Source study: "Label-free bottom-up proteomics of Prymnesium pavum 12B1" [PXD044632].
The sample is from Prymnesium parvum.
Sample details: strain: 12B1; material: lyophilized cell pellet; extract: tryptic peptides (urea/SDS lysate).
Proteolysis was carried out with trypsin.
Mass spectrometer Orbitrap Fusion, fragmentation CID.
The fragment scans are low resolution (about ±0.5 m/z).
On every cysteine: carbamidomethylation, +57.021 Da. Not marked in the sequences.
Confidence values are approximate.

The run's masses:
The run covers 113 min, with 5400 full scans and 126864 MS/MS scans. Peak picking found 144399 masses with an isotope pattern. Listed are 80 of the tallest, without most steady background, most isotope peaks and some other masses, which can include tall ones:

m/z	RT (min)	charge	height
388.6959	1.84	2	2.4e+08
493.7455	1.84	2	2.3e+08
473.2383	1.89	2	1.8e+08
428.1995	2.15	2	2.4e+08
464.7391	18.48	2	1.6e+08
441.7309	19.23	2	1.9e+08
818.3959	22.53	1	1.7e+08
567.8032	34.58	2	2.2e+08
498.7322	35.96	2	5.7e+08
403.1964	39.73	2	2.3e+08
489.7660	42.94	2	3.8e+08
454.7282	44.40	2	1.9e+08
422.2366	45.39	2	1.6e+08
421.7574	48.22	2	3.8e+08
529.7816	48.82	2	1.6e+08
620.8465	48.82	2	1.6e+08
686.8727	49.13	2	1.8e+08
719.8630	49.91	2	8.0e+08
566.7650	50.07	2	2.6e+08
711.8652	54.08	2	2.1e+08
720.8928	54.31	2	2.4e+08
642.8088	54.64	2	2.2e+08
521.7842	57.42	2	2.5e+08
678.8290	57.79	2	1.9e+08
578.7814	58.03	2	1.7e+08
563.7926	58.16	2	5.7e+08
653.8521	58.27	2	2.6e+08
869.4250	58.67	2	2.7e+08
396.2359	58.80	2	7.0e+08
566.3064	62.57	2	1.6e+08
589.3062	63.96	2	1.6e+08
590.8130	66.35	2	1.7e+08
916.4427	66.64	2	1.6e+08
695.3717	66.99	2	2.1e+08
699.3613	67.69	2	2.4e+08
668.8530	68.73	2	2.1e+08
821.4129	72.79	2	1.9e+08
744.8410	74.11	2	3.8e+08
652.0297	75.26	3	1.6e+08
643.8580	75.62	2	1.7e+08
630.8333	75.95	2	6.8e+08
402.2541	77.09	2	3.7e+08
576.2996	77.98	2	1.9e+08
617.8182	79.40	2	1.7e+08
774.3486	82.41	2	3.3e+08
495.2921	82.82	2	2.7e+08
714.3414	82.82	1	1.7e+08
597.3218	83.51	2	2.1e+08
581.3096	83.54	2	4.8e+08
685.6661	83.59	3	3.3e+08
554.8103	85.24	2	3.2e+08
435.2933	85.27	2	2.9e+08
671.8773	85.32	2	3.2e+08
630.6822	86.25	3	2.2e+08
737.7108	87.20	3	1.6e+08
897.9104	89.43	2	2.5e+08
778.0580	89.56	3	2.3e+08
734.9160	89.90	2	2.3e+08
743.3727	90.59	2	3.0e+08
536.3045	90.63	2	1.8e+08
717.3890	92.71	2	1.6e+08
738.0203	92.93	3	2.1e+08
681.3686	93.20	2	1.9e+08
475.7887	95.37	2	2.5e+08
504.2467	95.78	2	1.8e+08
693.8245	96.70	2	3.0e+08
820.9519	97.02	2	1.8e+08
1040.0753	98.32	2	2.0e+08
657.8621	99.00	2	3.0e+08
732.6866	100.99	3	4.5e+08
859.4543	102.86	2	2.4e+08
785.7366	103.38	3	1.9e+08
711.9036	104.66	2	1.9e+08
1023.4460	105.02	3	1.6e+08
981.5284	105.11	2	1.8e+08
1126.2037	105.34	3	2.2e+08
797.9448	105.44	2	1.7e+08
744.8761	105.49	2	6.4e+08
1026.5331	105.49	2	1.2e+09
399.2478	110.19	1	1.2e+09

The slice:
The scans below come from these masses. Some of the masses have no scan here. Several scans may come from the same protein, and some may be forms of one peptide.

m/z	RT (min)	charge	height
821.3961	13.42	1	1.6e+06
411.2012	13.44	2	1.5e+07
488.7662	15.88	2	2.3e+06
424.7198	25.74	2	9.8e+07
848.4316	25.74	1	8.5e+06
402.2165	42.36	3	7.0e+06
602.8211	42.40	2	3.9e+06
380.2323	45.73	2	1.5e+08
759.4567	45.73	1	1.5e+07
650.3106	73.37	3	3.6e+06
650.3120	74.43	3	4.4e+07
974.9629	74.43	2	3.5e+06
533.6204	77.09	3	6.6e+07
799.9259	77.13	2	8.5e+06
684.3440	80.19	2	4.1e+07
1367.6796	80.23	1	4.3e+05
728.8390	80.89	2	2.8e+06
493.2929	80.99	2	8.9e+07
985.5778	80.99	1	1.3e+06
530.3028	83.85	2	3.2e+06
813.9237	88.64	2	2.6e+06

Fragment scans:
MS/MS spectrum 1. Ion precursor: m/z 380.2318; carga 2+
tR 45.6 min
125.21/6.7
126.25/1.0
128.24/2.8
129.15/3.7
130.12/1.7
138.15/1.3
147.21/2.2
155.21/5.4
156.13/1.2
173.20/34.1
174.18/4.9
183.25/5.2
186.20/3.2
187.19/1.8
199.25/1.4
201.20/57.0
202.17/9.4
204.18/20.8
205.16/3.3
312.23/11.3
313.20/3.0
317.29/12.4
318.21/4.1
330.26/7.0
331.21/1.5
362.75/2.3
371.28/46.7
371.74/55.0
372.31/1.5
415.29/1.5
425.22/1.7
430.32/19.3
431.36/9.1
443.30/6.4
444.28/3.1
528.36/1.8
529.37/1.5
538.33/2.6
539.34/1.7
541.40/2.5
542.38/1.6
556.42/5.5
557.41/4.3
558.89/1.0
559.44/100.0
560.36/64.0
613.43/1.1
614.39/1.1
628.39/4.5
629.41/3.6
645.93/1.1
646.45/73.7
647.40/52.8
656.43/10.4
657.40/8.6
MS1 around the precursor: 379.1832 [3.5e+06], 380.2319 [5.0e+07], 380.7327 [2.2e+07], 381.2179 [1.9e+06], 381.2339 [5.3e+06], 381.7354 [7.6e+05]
Ion assignments:
129.15  y1-H2O
147.21  y1
173.20  a2
183.25  b2-H2O
186.20  y2-H2O
201.20  b2
204.18  y2
312.23  b3-H2O
317.29  y3
330.26  b3
371.28  precursor-H2O++
430.32  y4
443.30  b4
538.33  b5-H2O
541.40  y5-H2O
556.42  b5
559.44  y5
628.39  y6-H2O
646.45  y6
Matches:
1. LSELLGK, 0.95
Source protein: Phosphoglycerate kinase (AB1Y20_022475, A0AB34JJ34)

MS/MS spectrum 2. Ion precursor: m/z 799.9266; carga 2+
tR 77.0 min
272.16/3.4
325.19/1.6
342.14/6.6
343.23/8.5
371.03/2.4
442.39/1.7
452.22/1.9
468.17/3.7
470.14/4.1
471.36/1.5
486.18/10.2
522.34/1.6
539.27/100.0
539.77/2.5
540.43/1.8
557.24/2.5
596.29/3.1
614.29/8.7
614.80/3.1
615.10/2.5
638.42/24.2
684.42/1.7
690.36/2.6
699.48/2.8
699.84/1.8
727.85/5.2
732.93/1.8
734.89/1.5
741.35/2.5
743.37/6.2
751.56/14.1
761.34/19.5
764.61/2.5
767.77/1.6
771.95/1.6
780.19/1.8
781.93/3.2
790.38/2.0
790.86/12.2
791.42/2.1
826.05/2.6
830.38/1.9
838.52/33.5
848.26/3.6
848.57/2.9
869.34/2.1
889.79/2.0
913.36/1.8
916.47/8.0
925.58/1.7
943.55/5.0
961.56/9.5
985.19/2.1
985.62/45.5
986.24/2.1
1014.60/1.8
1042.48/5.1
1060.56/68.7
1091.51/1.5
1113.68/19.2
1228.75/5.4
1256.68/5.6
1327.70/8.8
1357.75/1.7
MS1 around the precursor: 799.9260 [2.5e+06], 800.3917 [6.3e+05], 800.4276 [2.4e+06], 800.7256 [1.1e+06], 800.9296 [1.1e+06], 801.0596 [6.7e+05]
Ion assignments:
272.16  y2
343.23  y3
371.03  b4
468.17  b5-H2O
486.18  b5
539.27  y5
596.29  b6-H2O
614.29  b6
614.80  y11++
638.42  y6
727.85  y13++
743.37  b7-H2O
751.56  y7
761.34  b7
790.86  precursor-H2O++
830.38  b8-H2O
838.52  y8
848.26  b8
943.55  b9-H2O
961.56  b9
985.62  y9
1042.48  b10-H2O
1060.56  b10
1113.68  y10
1228.75  y11
1256.68  b12
1327.70  b13
Matches:
1. SGPEDKFSLVPVAPR, 0.99
Source protein: Phosphoglycerate kinase (AB1Y20_022475, A0AB34JJ34)

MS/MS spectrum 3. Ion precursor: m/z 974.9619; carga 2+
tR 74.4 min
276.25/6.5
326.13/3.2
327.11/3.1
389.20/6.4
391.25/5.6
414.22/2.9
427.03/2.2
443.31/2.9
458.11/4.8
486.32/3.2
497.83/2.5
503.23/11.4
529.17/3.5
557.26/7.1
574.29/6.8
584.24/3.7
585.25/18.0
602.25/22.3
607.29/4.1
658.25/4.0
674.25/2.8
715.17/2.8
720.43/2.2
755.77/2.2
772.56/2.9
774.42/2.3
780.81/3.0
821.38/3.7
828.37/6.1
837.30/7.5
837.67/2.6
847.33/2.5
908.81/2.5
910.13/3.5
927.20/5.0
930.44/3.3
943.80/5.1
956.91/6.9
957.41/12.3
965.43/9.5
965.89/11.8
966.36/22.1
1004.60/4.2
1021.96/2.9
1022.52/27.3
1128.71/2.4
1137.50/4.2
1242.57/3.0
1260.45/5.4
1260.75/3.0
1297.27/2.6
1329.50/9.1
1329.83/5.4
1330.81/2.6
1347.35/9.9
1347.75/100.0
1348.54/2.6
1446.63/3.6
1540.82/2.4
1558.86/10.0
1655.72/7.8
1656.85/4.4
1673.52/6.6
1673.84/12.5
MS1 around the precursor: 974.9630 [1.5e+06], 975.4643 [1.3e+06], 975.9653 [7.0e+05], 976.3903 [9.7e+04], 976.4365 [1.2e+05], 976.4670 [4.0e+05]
Ion assignments: none
Matches: no confident match

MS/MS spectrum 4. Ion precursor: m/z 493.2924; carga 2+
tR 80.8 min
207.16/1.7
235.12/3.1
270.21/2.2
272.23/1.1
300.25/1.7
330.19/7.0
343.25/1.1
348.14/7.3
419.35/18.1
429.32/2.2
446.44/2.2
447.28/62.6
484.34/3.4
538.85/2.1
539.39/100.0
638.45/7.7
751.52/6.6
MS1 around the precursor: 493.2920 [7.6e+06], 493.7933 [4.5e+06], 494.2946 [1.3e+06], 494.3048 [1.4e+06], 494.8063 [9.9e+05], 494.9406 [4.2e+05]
Against scan 2, the neutral mass is about 613.27 Da lighter. Recurring here: scan 2's y2, y3, y5, y6 and y7. Shifted by that mass: that scan's b8 to 235.12 (b2 here), b9 to 348.14 (b3 here), b10 to 447.28 (b4 here).
Ion assignments:
207.16  a2
235.12  b2
270.21  y5++
272.23  y2
330.19  b3-H2O
343.25  y3
348.14  b3
419.35  a4
429.32  b4-H2O
447.28  b4
484.34  precursor-H2O++
539.39  y5
638.45  y6
751.52  y7
Matches:
1. FSLVPVAPR, 0.99
Source protein: Phosphoglycerate kinase (AB1Y20_022475, A0AB34JJ34)

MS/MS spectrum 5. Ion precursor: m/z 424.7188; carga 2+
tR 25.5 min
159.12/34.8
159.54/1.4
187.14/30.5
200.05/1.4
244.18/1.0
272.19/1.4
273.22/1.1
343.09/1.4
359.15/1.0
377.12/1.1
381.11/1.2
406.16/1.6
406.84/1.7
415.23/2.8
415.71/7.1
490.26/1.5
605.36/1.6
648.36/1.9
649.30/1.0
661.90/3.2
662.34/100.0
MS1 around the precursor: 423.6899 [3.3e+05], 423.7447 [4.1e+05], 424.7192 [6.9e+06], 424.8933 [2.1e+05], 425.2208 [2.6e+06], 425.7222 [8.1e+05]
Ion assignments:
159.12  a2
187.14  b2
415.71  precursor-H2O++
662.34  y6
Matches:
1. SVGDLTEK, 0.99
Source protein: Phosphoglycerate kinase (AB1Y20_022475, A0AB34JJ34)

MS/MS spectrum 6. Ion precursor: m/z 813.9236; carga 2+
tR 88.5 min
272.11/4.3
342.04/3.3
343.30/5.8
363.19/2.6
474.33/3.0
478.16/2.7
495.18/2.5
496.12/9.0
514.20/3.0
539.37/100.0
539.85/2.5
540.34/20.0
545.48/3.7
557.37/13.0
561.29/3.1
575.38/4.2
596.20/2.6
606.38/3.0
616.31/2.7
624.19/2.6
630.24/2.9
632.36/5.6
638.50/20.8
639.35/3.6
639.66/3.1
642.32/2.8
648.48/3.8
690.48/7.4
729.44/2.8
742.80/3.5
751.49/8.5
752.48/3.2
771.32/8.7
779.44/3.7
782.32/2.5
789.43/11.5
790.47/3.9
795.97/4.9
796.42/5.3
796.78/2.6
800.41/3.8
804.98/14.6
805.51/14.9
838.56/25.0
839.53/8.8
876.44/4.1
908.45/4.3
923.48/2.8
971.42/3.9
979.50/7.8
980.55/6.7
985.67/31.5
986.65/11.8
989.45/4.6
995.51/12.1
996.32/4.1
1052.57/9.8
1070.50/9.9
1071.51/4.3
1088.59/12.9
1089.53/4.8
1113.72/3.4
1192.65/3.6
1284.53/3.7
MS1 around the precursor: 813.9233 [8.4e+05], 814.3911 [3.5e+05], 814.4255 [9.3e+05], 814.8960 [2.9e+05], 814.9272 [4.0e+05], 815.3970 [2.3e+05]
Compared with scan 2, the neutral mass is about 27.99 Da heavier. Shared peaks include scan 2's y2, y3, y5, y6, y7, y8, y9 and y10. Shifted by that mass: scan 2's b5 to 514.20, b6 to 642.32, b7 to 789.43, b8 to 876.44, b9 to 989.45.
Ion assignments:
272.11  y2
343.30  y3
496.12  b5-H2O
514.20  b5
539.37  y5
557.37  y10++
638.50  y6
639.35  y6 13C
642.32  b6
751.49  y7
752.48  y7 13C
771.32  b7-H2O
789.43  b7
790.47  b7 13C
804.98  precursor-H2O++
838.56  y8
839.53  y8 13C
876.44  b8
971.42  b9-H2O
985.67  y9
986.65  y9 13C
989.45  b9
1070.50  b10-H2O
1088.59  b10
1089.53  b10 13C
1113.72  y10
Matches:
1. [+27.9949]-SGPEDKFSLVPVAPR, 0.75
Source protein: Phosphoglycerate kinase (AB1Y20_022475, A0AB34JJ34), if the peptide is right

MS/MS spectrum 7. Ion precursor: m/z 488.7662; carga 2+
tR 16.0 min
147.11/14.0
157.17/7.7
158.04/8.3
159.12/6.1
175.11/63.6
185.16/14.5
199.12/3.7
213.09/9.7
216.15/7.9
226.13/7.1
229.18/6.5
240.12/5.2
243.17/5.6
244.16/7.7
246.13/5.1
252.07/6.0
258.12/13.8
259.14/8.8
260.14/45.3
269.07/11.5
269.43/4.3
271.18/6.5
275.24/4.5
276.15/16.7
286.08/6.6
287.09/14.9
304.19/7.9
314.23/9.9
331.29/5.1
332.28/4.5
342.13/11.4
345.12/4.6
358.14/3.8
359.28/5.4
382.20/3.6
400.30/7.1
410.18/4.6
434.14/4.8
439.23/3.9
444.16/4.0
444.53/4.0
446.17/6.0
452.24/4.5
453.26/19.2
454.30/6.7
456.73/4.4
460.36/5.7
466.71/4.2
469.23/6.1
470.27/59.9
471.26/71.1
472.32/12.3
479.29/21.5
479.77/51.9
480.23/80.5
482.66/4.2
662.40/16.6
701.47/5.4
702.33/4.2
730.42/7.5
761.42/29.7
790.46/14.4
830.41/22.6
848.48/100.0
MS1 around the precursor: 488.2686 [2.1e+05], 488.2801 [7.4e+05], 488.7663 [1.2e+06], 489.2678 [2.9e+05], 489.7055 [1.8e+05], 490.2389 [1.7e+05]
Ion assignments:
147.11  y1
199.12  b2-NH3
216.15  b2
258.12  y2-H2O
276.15  y2
287.09  a3
359.28  y3-H2O
469.23  b5-H2O
470.27  b5-NH3
480.23  precursor-H2O++
662.40  y6
701.47  b7
761.42  y7
830.41  b8
848.48  y8
Matches:
1. KSVGDLTEK, 0.99
Source protein: Phosphoglycerate kinase (AB1Y20_022475, A0AB34JJ34)

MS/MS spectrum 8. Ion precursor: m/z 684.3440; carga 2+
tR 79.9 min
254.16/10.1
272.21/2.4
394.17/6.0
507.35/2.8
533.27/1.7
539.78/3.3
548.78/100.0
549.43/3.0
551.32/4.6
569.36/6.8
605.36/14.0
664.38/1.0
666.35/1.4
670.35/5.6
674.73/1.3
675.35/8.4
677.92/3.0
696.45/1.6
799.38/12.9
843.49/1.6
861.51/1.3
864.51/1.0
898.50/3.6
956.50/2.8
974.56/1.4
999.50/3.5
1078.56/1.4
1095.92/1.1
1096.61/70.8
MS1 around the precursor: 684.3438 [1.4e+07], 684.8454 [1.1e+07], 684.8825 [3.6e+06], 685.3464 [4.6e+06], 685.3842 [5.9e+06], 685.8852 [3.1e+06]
Ion assignments:
254.16  b3-H2O
272.21  b3
394.17  y3
507.35  y4
539.78  y9-H2O++
548.78  y9++
551.32  b6-H2O
569.36  b6
605.36  y10++
670.35  y5
675.35  precursor-H2O++
799.38  y6
843.49  b8-H2O
861.51  b8
898.50  y7
956.50  b9-H2O
974.56  b9
999.50  y8
1078.56  y9-H2O
1096.61  y9
Matches:
1. ASIPTVEYLCSK, 0.99
Source protein: Phosphoglycerate kinase (AB1Y20_022475, A0AB34JJ34)

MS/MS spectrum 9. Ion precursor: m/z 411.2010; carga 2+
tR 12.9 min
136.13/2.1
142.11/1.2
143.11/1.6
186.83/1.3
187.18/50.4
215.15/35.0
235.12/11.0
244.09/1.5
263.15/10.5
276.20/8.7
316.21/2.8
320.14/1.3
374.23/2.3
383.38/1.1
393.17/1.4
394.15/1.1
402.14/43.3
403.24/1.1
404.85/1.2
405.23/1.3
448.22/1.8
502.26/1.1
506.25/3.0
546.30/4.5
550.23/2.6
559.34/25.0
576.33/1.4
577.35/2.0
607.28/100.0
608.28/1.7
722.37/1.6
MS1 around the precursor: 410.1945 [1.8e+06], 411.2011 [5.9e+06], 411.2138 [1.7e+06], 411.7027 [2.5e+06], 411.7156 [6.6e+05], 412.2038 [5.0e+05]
Ion assignments:
187.18  a2
215.15  b2
276.20  y2
316.21  b3
374.23  y3-NH3
402.14  precursor-H2O++
506.25  y4
546.30  b5
607.28  y5
608.28  y5 13C
Matches:
1. TITDDTR, 0.95
Source protein: Phosphoglycerate kinase (AB1Y20_022475, A0AB34JJ34)

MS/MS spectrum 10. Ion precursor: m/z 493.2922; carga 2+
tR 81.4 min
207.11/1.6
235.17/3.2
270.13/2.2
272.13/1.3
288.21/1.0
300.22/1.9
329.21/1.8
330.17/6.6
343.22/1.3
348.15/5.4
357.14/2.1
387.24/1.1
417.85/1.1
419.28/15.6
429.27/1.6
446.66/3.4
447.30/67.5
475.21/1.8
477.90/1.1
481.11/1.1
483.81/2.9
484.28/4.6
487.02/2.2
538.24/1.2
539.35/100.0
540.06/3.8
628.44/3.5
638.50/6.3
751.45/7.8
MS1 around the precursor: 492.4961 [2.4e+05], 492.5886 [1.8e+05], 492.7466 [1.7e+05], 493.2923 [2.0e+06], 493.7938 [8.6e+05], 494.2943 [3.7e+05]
Same precursor as scan 4. The peaks in common include that scan's b2, b3, b4, y5, y5++, y6 and y7.
Ion assignments:
235.17  b2
270.13  y5++
330.17  b3-H2O
348.15  b3
419.28  a4
447.30  b4
484.28  precursor-H2O++
539.35  y5
638.50  y6
751.45  y7
Matches:
1. FSLVPVAPR, 0.99
Source protein: Phosphoglycerate kinase (AB1Y20_022475, A0AB34JJ34)

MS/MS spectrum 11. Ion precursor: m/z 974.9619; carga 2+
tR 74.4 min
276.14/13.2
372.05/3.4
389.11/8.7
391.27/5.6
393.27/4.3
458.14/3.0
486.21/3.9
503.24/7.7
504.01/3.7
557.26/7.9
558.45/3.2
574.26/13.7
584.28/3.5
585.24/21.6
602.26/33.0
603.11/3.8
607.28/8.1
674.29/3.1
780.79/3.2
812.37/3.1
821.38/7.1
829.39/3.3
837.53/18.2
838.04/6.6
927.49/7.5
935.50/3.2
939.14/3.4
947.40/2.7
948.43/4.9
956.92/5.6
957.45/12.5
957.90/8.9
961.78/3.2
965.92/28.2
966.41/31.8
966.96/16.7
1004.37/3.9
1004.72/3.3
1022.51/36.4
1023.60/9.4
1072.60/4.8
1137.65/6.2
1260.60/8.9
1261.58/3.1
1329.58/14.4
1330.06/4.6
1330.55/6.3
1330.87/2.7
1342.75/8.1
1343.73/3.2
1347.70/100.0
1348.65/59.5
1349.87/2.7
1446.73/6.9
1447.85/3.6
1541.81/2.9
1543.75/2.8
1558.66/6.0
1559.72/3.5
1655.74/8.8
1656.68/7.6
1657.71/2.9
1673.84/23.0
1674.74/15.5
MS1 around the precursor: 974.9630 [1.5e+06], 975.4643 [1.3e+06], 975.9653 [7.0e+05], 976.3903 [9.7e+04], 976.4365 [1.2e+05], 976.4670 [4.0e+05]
Ion assignments: none
Matches: not identified

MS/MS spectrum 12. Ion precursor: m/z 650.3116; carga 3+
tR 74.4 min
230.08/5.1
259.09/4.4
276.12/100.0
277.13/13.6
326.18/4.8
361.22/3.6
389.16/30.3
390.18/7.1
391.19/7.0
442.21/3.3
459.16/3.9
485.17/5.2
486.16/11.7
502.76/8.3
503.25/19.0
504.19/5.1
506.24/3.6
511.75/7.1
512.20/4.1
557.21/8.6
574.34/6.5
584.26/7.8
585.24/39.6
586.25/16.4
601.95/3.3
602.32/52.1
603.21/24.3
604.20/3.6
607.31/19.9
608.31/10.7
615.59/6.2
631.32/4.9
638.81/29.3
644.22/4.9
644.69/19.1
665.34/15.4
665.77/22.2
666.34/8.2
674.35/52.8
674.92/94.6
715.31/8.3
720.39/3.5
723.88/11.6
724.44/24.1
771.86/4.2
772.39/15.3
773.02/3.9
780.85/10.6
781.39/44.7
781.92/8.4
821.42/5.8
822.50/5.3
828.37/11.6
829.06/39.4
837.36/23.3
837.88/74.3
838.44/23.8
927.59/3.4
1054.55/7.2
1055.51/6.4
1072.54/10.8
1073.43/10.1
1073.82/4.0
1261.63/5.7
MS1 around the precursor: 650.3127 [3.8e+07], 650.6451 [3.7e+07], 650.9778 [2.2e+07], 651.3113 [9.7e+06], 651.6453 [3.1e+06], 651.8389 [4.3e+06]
Ion assignments: none
Matches: not identified

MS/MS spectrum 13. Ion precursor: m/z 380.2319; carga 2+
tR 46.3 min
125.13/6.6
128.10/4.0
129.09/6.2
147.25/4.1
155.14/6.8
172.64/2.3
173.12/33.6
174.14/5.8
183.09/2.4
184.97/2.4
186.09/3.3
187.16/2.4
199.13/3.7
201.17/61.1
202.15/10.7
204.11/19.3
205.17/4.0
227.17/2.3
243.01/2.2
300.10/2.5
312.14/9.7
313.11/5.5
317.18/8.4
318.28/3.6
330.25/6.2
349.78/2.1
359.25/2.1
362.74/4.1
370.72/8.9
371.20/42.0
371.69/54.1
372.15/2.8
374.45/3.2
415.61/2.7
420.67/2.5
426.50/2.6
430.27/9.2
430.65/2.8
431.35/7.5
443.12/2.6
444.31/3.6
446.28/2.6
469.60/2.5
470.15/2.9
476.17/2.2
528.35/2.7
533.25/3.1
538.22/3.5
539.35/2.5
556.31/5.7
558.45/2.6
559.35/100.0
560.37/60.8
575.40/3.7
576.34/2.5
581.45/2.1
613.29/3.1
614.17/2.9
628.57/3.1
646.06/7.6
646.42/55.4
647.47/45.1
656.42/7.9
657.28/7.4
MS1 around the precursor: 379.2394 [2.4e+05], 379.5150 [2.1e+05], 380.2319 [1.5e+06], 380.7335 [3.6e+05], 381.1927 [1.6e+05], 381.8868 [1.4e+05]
Same precursor as scan 1. Shared peaks include that scan's b2, b5, y2, y3, y4, y5 and y6.
Ion assignments:
129.09  y1-H2O
173.12  a2
183.09  b2-H2O
186.09  y2-H2O
201.17  b2
204.11  y2
312.14  b3-H2O
317.18  y3
371.69  precursor-H2O++
430.27  y4
556.31  b5
559.35  y5
613.29  b6
646.42  y6
Matches:
1. LSELLGK, 0.95
Source protein: Phosphoglycerate kinase (AB1Y20_022475, A0AB34JJ34)

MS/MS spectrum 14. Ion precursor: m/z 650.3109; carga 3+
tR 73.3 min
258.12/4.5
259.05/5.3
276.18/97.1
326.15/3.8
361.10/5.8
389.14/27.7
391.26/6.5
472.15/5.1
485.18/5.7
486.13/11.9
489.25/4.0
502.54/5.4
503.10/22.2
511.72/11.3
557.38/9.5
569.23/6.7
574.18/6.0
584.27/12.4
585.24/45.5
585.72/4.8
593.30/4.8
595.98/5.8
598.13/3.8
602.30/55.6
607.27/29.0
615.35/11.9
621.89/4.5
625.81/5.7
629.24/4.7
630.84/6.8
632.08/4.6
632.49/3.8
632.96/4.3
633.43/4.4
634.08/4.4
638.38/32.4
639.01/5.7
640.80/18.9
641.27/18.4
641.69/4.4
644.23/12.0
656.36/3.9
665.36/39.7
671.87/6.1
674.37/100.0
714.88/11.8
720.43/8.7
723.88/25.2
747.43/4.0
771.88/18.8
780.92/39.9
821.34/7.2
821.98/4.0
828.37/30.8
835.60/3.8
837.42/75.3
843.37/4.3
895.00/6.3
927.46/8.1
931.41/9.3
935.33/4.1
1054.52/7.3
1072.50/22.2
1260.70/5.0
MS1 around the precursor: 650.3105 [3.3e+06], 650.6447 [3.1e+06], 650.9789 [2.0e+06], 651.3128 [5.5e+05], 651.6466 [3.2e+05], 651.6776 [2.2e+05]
Ion assignments: none
Matches: no confident match

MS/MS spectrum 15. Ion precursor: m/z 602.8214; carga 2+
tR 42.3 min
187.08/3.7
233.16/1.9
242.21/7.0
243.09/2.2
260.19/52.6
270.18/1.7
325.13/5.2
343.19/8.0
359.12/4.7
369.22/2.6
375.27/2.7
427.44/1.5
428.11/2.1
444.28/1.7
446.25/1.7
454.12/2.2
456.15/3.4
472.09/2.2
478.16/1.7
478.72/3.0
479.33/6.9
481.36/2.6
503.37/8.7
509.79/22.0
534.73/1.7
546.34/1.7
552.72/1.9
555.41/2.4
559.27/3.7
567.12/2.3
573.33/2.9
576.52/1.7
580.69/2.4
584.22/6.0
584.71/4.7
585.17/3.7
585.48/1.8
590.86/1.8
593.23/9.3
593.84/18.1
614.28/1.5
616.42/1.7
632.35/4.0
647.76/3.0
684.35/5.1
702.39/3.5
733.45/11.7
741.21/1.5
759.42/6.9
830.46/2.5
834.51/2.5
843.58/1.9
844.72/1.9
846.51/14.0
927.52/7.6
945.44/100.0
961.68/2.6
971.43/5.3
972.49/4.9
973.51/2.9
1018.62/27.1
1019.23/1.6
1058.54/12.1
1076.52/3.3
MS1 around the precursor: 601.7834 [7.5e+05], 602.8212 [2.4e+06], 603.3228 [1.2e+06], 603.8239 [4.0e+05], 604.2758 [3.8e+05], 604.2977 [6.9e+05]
Ion assignments:
187.08  b2
242.21  y2-H2O
260.19  y2
359.12  b4
375.27  y3
481.36  y8++
503.37  y4
509.79  y9++
555.41  b6-H2O
559.27  y10++
573.33  b6
593.84  precursor-H2O++
632.35  y5
684.35  b7-H2O
702.39  b7
733.45  y6
830.46  b8
846.51  y7
927.52  b9-H2O
945.44  b9
1018.62  y9
1058.54  b10
Matches:
1. SVGDLTEKDLK, 0.99
Source protein: Phosphoglycerate kinase (AB1Y20_022475, A0AB34JJ34)

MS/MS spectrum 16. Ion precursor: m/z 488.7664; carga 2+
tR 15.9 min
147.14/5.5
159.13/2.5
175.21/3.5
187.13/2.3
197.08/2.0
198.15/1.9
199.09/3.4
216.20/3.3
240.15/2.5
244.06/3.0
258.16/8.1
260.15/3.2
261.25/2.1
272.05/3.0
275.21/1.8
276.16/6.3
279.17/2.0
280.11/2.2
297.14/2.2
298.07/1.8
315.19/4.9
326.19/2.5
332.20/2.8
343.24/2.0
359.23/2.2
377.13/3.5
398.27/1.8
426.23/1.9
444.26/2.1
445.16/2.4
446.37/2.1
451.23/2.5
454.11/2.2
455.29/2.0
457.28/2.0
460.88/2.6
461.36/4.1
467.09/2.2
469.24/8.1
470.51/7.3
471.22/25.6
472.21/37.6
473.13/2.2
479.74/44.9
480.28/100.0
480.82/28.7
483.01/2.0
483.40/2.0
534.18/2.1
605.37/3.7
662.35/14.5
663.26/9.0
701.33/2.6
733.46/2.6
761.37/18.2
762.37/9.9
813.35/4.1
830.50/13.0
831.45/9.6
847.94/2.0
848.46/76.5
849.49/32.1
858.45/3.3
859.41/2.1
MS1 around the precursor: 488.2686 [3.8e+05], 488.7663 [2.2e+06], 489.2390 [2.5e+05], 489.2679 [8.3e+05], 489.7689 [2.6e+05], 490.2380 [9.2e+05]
The same precursor as scan 7 and at about the same time. Shared peaks include that scan's b2, b7, b8, y1, y2, y6, y7 and y8.
Ion assignments:
147.14  y1
199.09  b2-NH3
216.20  b2
258.16  y2-H2O
276.16  y2
297.14  b3-H2O
315.19  b3
359.23  y3-H2O
377.13  y3
469.24  b5-H2O
479.74  precursor-H2O++
605.37  y5
662.35  y6
701.33  b7
761.37  y7
762.37  y7 13C
813.35  b8-NH3
830.50  b8
848.46  y8
849.49  y8 13C
Matches:
1. KSVGDLTEK, 0.99
Source protein: Phosphoglycerate kinase (AB1Y20_022475, A0AB34JJ34)

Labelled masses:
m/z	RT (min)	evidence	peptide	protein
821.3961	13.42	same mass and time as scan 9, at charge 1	TITDDTR	Phosphoglycerate kinase (A0AB34JJ34)
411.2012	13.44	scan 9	TITDDTR	Phosphoglycerate kinase (A0AB34JJ34)
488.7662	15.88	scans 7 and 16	KSVGDLTEK	Phosphoglycerate kinase (A0AB34JJ34)
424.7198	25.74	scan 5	SVGDLTEK	Phosphoglycerate kinase (A0AB34JJ34)
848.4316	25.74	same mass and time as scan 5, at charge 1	SVGDLTEK	Phosphoglycerate kinase (A0AB34JJ34)
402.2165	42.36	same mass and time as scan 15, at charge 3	SVGDLTEKDLK	Phosphoglycerate kinase (A0AB34JJ34)
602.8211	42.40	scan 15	SVGDLTEKDLK	Phosphoglycerate kinase (A0AB34JJ34)
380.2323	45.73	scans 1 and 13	LSELLGK	Phosphoglycerate kinase (A0AB34JJ34)
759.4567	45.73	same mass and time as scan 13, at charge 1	LSELLGK	Phosphoglycerate kinase (A0AB34JJ34)
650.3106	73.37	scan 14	unknown	-
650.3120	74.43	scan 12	unknown	-
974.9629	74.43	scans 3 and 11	unknown	-
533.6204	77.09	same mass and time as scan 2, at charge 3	SGPEDKFSLVPVAPR	Phosphoglycerate kinase (A0AB34JJ34)
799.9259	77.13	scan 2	SGPEDKFSLVPVAPR	Phosphoglycerate kinase (A0AB34JJ34)
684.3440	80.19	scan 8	ASIPTVEYLCSK	Phosphoglycerate kinase (A0AB34JJ34)
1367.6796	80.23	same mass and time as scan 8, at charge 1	ASIPTVEYLCSK	Phosphoglycerate kinase (A0AB34JJ34)
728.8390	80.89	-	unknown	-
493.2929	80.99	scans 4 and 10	FSLVPVAPR	Phosphoglycerate kinase (A0AB34JJ34)
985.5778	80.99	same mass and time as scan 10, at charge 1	FSLVPVAPR	Phosphoglycerate kinase (A0AB34JJ34)
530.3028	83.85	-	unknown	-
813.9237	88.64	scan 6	[+27.9949]-SGPEDKFSLVPVAPR (uncertain)	Phosphoglycerate kinase (A0AB34JJ34), if the peptide is right

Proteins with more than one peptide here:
- Scans 1, 2, 4, 5, 7, 8, 9, 10, 13, 15 and 16: 8 peptides of Phosphoglycerate kinase (AB1Y20_022475, A0AB34JJ34). These scans cover residues 88-99, 117-123, 126-137 and 152-173 of its 484 residues. Scan 6 may belong here too.